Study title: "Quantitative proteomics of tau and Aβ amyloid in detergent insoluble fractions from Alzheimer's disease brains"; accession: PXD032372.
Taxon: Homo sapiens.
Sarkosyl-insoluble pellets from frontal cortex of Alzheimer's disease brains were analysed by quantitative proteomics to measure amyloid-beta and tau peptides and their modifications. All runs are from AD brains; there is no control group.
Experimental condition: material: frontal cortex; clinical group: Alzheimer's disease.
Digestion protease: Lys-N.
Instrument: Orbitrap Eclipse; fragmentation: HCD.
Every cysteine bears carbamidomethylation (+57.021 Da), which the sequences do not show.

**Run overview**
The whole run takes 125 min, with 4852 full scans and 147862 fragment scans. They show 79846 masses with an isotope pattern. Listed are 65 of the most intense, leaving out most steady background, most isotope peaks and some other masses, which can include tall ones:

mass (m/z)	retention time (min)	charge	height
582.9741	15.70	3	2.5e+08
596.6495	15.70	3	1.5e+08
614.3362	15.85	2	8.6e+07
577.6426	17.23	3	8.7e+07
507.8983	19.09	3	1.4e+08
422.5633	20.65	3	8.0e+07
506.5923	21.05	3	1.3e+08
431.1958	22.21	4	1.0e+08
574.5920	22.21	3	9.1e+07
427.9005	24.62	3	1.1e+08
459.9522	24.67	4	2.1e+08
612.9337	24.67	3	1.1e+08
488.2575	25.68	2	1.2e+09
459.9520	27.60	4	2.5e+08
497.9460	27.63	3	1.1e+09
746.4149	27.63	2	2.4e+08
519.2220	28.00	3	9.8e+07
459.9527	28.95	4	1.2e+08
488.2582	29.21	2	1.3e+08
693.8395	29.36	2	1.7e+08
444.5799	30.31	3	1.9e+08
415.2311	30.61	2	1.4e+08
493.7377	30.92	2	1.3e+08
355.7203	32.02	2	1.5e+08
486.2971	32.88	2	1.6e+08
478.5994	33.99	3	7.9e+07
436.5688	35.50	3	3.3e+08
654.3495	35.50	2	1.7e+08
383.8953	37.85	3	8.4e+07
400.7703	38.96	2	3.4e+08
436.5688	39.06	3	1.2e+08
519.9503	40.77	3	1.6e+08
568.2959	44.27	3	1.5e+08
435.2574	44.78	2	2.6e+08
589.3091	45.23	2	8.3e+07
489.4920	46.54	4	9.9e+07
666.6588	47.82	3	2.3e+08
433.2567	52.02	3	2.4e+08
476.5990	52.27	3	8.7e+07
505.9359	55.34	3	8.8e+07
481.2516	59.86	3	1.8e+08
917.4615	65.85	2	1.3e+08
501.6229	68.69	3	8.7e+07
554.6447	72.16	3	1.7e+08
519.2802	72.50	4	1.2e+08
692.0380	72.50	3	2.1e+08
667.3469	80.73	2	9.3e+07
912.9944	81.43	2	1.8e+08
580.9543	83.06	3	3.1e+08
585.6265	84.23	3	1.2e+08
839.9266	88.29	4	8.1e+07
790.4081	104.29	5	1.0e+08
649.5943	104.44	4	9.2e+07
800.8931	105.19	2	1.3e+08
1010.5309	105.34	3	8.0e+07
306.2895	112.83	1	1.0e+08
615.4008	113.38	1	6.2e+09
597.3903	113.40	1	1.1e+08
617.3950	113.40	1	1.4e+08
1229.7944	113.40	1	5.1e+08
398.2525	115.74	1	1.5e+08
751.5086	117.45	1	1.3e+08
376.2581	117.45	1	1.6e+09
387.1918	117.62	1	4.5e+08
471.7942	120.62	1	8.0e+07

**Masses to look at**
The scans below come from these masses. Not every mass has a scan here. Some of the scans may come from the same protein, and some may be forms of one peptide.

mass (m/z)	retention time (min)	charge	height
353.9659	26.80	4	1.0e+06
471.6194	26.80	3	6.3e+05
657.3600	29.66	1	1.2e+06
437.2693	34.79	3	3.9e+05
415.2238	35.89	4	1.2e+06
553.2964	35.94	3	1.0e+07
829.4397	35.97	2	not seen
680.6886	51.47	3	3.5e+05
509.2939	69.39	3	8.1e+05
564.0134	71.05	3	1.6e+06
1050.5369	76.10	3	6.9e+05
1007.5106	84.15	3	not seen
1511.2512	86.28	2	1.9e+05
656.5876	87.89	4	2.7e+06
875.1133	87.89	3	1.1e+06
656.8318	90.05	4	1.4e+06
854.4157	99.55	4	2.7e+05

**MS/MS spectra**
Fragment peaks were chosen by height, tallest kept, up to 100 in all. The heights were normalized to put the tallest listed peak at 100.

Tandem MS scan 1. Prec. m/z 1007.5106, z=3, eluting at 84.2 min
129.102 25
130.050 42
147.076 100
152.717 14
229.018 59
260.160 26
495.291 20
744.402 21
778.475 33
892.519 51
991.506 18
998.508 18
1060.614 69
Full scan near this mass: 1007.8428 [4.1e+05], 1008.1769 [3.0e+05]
Candidate peptides:
1) KPTPIQLNPAPDGSAVNGTSSAETNLEALQ | 0.60
2) something else | 0.40
From: Dual specificity mitogen-activated protein kinase kinase 1 (MAP2K1, Q02750), if the peptide is right
Annotated peaks:
ion	m/z
y1	147.08
y2	260.16
b7	778.48
b8	892.52
b9^2+	495.29
b10	1060.61
b15^2+	744.40
y1-NH3	130.05

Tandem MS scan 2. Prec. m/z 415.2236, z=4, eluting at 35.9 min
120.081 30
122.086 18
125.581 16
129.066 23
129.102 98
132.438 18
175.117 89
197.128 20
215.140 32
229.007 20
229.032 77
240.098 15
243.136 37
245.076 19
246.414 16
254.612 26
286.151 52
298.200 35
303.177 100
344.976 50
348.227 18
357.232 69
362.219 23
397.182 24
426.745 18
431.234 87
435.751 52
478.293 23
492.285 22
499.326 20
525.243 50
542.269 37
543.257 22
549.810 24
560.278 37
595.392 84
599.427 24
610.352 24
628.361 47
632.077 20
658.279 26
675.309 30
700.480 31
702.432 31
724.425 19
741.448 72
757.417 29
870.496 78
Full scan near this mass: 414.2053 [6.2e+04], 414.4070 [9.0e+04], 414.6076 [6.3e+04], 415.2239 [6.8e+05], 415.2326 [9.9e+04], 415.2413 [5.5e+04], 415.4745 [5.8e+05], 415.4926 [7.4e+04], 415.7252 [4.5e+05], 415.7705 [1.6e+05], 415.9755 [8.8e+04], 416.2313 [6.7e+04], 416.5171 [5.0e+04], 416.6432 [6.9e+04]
Candidate peptides:
1) KKLEELELDEQQR | 0.99
From: Dual specificity mitogen-activated protein kinase kinase 1 (MAP2K1, Q02750)
Annotated peaks:
ion	m/z
y1	175.12
y2	303.18
y3	431.23
y4	560.28
y5	675.31
b2^2+	129.10
b4	499.33
b5	628.36
b6	741.45
b7	870.50
b7^2+	435.75
b8^2+	492.29
b9^2+	549.81
y2-NH3	286.15
y4-H2O	542.27
y4-NH3	543.26
y5-NH3	658.28
b5-H2O	610.35
b6-NH3	724.43
b6-H2O^2+	362.22
b7-H2O^2+	426.75
int. LE-CO	215.14
int. LE	243.14
int. DE	245.08

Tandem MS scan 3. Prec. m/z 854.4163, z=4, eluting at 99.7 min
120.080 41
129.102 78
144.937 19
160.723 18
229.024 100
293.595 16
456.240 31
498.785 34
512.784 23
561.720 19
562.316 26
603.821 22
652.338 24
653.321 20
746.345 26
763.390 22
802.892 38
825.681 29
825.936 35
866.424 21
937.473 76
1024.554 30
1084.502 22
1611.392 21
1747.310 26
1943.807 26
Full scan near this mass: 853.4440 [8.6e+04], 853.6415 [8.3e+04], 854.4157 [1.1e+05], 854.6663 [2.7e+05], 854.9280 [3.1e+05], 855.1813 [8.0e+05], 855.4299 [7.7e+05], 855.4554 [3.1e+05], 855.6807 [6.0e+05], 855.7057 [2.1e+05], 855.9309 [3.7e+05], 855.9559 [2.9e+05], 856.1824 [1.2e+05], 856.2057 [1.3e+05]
Candidate peptides:
1) KRSDAEEVDFAGWLCSTIGLNQPSTPTHAAGV | 0.60
2) something else | 0.40
From: Dual specificity mitogen-activated protein kinase kinase 1 (MAP2K1, Q02750), if the peptide is right
Annotated peaks:
ion	m/z
y7	652.34
y10	937.47
y17^2+	825.94
b13^2+	746.35
b14^2+	802.89
F immonium	120.08

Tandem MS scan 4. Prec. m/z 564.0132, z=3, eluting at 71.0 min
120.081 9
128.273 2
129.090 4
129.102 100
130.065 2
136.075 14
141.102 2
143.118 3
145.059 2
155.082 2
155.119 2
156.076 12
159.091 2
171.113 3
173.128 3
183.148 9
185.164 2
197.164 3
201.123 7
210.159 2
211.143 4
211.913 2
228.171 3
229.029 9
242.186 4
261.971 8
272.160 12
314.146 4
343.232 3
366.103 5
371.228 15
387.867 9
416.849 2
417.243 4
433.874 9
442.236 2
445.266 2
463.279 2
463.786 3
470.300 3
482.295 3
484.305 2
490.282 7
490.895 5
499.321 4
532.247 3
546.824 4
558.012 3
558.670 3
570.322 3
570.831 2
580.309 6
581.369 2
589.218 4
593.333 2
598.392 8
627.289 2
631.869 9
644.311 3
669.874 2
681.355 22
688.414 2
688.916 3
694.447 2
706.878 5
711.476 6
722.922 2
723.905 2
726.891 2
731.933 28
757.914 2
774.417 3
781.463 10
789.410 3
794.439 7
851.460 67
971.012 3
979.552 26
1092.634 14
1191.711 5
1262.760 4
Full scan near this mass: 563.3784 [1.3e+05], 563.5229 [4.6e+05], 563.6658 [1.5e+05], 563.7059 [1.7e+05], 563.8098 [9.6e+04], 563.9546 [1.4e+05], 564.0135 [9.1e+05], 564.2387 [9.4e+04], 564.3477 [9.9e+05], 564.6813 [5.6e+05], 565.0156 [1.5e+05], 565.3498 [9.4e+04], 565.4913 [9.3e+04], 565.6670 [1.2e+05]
Candidate peptides:
1) KVSIAVIKGLTYLRE | 0.99
From: Dual specificity mitogen-activated protein kinase kinase 1 (MAP2K1, Q02750)
Annotated peaks:
ion	m/z
y3	417.24
y4	580.31
y5	681.36
y6	794.44
y7	851.46
y8	979.55
y8^2+	490.28
y9	1092.63
y9^2+	546.82
y10	1191.71
y11	1262.76
y11^2+	631.87
y12^2+	688.41
y13^2+	731.93
y14^2+	781.46
b2	228.17
b5	499.32
b6	598.39
b7	711.48
y13-H2O^2+	722.92
b2-H2O	210.16
b2-NH3	211.14
b5-NH3	482.30
b6-NH3	581.37
b7-NH3	694.45
precursor-H2O^3+	558.01
int. AV-CO	143.12
int. AV	171.11
int. SI-CO	173.13
int. SI	201.12
int. IK	242.19
int. SIA	272.16
int. VSIA	371.23
Y immonium	136.08
y12^2+ isotope	688.92

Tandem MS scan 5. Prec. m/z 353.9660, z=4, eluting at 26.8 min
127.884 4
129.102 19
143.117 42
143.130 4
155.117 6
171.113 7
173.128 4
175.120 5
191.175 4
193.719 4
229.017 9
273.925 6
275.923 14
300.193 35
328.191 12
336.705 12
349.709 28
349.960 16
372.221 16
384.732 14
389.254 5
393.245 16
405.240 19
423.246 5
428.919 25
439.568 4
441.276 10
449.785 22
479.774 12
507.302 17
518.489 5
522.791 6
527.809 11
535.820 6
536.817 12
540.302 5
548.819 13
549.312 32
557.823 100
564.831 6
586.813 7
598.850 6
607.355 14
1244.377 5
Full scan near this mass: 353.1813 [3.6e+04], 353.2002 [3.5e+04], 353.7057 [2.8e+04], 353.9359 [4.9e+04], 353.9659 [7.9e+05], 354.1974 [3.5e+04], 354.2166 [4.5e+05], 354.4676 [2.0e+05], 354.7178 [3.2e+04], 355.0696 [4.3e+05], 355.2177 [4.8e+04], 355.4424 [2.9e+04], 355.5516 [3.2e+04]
Candidate peptides:
1) KAVTDLLGRRQR | 0.99
From: Actin nucleation-promoting factor WASL (WASL, O00401)
Annotated peaks:
ion	m/z
y1	175.12
y5^2+	336.71
y6^2+	393.25
y7^2+	449.79
y7^3+	300.19
y8^2+	507.30
y9^2+	557.82
y9^3+	372.22
y10^2+	607.36
y10^3+	405.24
y11^3+	428.92
y5-NH3^2+	328.19
y6-NH3^2+	384.73
y7-NH3^2+	441.28
y9-H2O^2+	548.82
y9-NH3^2+	549.31
y10-NH3^2+	598.85
precursor-NH3^4+	349.71
int. AV-CO	143.12
int. AV	171.11
precursor-NH3^4+ isotope	349.96

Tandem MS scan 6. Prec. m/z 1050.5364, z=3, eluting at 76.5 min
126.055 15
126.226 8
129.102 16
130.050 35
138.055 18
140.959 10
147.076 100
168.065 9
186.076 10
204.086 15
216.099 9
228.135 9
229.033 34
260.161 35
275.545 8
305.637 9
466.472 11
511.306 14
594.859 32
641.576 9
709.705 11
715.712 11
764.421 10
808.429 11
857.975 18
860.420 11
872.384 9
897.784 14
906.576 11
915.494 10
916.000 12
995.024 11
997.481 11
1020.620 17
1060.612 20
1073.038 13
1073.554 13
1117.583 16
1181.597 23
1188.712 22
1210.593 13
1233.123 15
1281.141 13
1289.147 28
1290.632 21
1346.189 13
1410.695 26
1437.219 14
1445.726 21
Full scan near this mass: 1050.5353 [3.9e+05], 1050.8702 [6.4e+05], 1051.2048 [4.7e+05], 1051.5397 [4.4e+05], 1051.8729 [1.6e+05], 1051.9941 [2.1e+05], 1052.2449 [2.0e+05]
Candidate peptides:
1) KKPTPIQLNPAPDGSAVN[Deamidated]GTSSAETNLEALQ | 0.85
2) something else | 0.15
From: Dual specificity mitogen-activated protein kinase kinase 1 (MAP2K1, Q02750)
Annotated peaks:
ion	m/z
y1	147.08
y2	260.16
b2^2+	129.10
b8	906.58
b9	1020.62
b11	1188.71
b11^2+	594.86
b17^2+	857.98
b18^2+	915.49
b24^2+	1181.60
b26^2+	1289.15
b29^2+	1445.73
y1-NH3	130.05
b15-NH3^2+	764.42
b22-NH3^2+	1073.04
b29-NH3^2+	1437.22
int. TN	216.10
int. LN	228.14
b18^2+ isotope	916.00

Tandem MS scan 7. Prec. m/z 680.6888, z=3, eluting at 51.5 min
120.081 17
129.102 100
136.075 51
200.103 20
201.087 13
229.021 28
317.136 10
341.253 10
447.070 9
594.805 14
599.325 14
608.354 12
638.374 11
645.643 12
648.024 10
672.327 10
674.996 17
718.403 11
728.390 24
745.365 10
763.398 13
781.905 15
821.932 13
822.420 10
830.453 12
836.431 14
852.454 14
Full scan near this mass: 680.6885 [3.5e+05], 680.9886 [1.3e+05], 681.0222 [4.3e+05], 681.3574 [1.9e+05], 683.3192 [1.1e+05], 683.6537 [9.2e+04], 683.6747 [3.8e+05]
Candidate peptides:
1) KLVDQSGPPHEPKFVYQA | 0.60
2) something else | 0.40
From: Double-stranded RNA-specific adenosine deaminase (ADAR, P55265), if the peptide is right
Annotated peaks:
ion	m/z
y7	852.45
b3	341.25
b7	728.39
b11^2+	594.81
b15^2+	830.45
y2-H2O	200.10
y2-NH3	201.09
b15-NH3^2+	821.93
F immonium	120.08
Y immonium	136.08

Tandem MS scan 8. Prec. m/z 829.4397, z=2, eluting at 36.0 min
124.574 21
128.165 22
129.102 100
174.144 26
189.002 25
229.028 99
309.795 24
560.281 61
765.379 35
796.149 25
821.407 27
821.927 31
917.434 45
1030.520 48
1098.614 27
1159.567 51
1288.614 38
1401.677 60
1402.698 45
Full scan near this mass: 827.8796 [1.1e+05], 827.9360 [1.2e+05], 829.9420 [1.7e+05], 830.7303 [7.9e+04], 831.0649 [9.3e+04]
Candidate peptides:
1) KKLEELELDEQQR | 0.99
From: Dual specificity mitogen-activated protein kinase kinase 1 (MAP2K1, Q02750)
Annotated peaks:
ion	m/z
y4	560.28
y7	917.43
y8	1030.52
y9	1159.57
y10	1288.61
y11	1401.68
y12^2+	765.38
b9	1098.61

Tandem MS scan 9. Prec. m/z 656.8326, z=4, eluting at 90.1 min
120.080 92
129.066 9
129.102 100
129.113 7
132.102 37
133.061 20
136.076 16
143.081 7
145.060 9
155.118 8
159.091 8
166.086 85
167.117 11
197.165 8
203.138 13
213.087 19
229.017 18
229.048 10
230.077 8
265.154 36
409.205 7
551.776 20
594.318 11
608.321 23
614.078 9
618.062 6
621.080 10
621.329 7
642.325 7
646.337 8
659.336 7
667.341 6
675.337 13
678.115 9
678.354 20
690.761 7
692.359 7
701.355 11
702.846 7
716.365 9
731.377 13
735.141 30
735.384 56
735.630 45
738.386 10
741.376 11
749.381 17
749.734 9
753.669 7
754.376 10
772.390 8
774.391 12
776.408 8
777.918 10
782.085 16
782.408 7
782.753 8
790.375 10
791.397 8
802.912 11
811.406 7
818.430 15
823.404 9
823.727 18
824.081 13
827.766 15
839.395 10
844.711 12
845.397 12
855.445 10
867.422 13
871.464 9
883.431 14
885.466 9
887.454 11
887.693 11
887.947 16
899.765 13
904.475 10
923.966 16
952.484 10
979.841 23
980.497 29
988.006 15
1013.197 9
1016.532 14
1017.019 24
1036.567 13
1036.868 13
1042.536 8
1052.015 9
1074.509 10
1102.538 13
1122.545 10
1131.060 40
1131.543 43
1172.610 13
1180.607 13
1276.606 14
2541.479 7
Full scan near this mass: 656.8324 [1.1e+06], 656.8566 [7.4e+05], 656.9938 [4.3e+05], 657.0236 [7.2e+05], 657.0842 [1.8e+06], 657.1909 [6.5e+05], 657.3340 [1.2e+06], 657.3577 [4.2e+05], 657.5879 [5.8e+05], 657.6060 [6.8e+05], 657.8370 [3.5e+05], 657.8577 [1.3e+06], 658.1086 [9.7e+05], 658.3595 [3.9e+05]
Candidate peptides:
1) KVGELKDDDFEKISELGAGN[Deamidated]GGVVF | 0.85
2) something else | 0.15
From: Dual specificity mitogen-activated protein kinase kinase 1 (MAP2K1, Q02750)
Annotated peaks:
ion	m/z
y1	166.09
y2	265.15
b8	885.47
b11	1276.61
b12^2+	702.85
b14^2+	802.91
b15^2+	867.42
b16^2+	923.97
b17^2+	952.48
b18^2+	988.01
b19^2+	1016.53
b20^3+	716.37
b21^2+	1102.54
b22^2+	1131.06
b22^3+	754.38
b23^2+	1180.61
b22-NH3^2+	1122.55
int. GN[Deamidated]G	230.08
F immonium	120.08

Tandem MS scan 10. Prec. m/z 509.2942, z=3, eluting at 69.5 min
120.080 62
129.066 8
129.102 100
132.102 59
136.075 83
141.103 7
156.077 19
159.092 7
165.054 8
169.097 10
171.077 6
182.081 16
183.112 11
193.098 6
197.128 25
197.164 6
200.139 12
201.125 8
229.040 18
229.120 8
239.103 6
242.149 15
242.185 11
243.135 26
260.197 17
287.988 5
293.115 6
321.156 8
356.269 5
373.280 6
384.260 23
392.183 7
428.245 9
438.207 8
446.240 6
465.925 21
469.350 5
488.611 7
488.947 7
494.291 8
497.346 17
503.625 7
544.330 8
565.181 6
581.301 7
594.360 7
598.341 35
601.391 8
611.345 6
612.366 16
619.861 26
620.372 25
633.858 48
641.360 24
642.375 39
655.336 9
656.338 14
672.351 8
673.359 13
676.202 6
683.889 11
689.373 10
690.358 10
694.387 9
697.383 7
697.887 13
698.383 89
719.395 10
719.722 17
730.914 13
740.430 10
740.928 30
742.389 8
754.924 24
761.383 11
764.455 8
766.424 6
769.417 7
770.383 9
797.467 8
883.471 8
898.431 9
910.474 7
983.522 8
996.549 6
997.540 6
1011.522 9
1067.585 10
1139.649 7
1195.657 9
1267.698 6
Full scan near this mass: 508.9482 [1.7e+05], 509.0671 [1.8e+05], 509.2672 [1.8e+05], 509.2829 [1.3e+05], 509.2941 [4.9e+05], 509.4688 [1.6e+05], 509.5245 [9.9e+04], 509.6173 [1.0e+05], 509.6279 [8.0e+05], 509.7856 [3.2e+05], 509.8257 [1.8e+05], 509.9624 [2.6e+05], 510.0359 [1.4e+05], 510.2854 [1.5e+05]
Candidate peptides:
1) KAALLDQIREGAQL | 0.99
From: Actin nucleation-promoting factor WASL (WASL, O00401)
Annotated peaks:
ion	m/z
y1	132.10
y6	673.36
b2	200.14
b4	384.26
b5	497.35
b6	612.37
b7	740.43
b11	1195.66
b11^2+	598.34
b12^2+	633.86
b13^2+	697.89
y2-H2O	242.15
y2-NH3	243.14
y6-NH3	656.34
y7-NH3	769.42
y9-H2O	1011.52
b2-NH3	183.11
b6-H2O	594.36
b13-NH3^2+	689.37
a5	469.35
precursor-NH3^3+	503.63

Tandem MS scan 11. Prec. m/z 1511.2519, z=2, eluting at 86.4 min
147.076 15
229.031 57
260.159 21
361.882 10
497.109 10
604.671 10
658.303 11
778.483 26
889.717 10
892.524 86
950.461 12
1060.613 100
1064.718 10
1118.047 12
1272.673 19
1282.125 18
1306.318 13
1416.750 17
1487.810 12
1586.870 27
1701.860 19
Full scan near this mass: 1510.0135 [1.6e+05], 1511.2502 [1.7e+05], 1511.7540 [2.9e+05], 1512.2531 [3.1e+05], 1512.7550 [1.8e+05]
Compared with scan 6, the neutral mass is about 128.10 Da lighter. Recurring here: scan 6's y1 and y2. Shifted by that mass: scan 6's b8 to 778.48 (b7 here), b9 to 892.52 (b8 here), b11 to 1060.61 (b10 here).
Candidate peptides:
1) KPTPIQLNPAPDGSAVN[Deamidated]GTSSAETNLEALQ | 0.85
2) KPTPIQLNPAPDGSAVNGTSSAETN[Deamidated]LEALQ | 0.05
From: Dual specificity mitogen-activated protein kinase kinase 1 (MAP2K1, Q02750)
Annotated peaks for the first candidate:
ion	m/z
y1	147.08
y2	260.16
b7	778.48
b8	892.52
b10	1060.61
b12	1272.67
b14	1416.75
b15	1487.81
b16	1586.87
b17	1701.86

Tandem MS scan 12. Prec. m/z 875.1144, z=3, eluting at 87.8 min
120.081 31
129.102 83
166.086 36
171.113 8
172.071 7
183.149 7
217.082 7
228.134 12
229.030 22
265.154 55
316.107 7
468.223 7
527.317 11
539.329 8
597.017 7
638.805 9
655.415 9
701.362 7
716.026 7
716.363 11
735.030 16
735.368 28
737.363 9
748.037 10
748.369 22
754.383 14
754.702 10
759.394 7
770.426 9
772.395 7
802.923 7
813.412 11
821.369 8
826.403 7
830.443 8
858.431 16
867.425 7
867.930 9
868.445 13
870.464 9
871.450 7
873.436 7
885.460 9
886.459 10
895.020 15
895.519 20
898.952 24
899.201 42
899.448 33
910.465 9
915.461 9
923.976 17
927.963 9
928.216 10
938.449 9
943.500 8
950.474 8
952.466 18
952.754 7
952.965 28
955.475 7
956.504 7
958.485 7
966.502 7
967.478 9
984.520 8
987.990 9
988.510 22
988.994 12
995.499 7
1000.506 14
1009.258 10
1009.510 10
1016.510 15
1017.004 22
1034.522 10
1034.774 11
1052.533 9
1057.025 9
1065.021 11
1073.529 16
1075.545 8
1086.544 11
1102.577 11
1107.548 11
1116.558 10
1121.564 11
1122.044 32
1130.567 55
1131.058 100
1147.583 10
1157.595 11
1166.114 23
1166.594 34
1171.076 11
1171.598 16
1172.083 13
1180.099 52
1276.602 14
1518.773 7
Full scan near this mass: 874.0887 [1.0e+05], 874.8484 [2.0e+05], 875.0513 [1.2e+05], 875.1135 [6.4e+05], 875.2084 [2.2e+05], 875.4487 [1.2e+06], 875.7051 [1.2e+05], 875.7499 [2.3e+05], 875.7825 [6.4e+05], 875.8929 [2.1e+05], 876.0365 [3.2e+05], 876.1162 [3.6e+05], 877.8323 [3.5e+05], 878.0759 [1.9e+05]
Against scan 9, this peptide measures about 0.98 Da lighter. Shared peaks include scan 9's b11, b14^2+, b15^2+, b16^2+, b18^2+, b19^2+, y1 and y2. Moved by the same mass, divided by the ion's charge: scan 9's b22^2+ to 1130.57, b23^2+ to 1180.10.
Candidate peptides:
1) KVGELKDDDFEKISELGAGNGGVVF | 0.99
From: Dual specificity mitogen-activated protein kinase kinase 1 (MAP2K1, Q02750)
Annotated peaks:
ion	m/z
y1	166.09
y2	265.15
b5	527.32
b6	655.42
b7	770.43
b8	885.46
b9	1000.51
b10	1147.58
b11	1276.60
b11^2+	638.81
b13^2+	759.39
b14^2+	802.92
b15^2+	867.43
b16^2+	923.98
b18^2+	987.99
b19^2+	1016.51
b20^2+	1073.53
b22^2+	1130.57
b23^2+	1180.10
y10-NH3	873.44
b8-NH3	868.45
b15-H2O^2+	858.43
b16-NH3^2+	915.46
b20-NH3^2+	1065.02
b22-H2O^2+	1121.56
b22-NH3^2+	1122.04
b23-H2O^2+	1171.08
b23-NH3^2+	1171.60
F immonium	120.08
b15^2+ isotope	867.93
b19^2+ isotope	1017.00

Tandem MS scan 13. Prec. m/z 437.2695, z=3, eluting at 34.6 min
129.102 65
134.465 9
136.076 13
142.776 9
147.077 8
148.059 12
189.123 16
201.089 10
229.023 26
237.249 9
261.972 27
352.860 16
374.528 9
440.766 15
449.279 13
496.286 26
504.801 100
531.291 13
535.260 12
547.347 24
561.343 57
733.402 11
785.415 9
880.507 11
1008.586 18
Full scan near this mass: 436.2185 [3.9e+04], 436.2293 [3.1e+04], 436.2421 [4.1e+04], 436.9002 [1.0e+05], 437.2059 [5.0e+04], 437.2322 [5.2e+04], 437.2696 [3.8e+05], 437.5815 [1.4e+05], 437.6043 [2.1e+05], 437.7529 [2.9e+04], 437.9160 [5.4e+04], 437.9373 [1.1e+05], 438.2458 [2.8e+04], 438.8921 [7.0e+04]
Candidate peptides:
1) KKAGRIPEQILG | 0.90
From: Dual specificity mitogen-activated protein kinase kinase 1 (MAP2K1, Q02750)
Annotated peaks:
ion	m/z
y2	189.12
b2^2+	129.10
b9	1008.59
b9^2+	504.80
b10^2+	561.34
b9-NH3^2+	496.29

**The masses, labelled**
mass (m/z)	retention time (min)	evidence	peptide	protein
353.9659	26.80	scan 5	KAVTDLLGRRQR	WASL
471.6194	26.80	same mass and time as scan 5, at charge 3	KAVTDLLGRRQR	WASL
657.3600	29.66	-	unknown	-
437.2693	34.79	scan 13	KKAGRIPEQILG	MAP2K1
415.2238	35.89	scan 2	KKLEELELDEQQR	MAP2K1
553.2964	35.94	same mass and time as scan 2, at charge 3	KKLEELELDEQQR	MAP2K1
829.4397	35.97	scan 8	KKLEELELDEQQR	MAP2K1
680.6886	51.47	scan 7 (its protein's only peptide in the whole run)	KLVDQSGPPHEPKFVYQA (uncertain)	ADAR, if the peptide is right (rests on one peptide)
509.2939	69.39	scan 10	KAALLDQIREGAQL	WASL
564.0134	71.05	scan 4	KVSIAVIKGLTYLRE	MAP2K1
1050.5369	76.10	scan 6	KKPTPIQLNPAPDGSAVN[Deamidated]GTSSAETNLEALQ	MAP2K1
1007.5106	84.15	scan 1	KPTPIQLNPAPDGSAVNGTSSAETNLEALQ (uncertain)	MAP2K1, if the peptide is right
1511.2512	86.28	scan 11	KPTPIQLNPAPDGSAVN[Deamidated]GTSSAETNLEALQ	MAP2K1
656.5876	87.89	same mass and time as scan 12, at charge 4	KVGELKDDDFEKISELGAGNGGVVF	MAP2K1
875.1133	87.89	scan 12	KVGELKDDDFEKISELGAGNGGVVF	MAP2K1
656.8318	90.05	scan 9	KVGELKDDDFEKISELGAGN[Deamidated]GGVVF	MAP2K1
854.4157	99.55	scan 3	KRSDAEEVDFAGWLCSTIGLNQPSTPTHAAGV (uncertain)	MAP2K1, if the peptide is right

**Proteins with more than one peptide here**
- Scans 2, 4, 6, 8, 9, 11, 12 and 13: 6 peptides of Dual specificity mitogen-activated protein kinase kinase 1 (MAP2K1, Q02750). These scans cover residues 4-47, 59-83 and 156-182 of its 393 residues. Scans 1 and 3 may belong here too.
- Scans 5 and 10: 2 peptides of Actin nucleation-promoting factor WASL (WASL, O00401). These scans cover residues 132-143 and 406-419 of its 505 residues.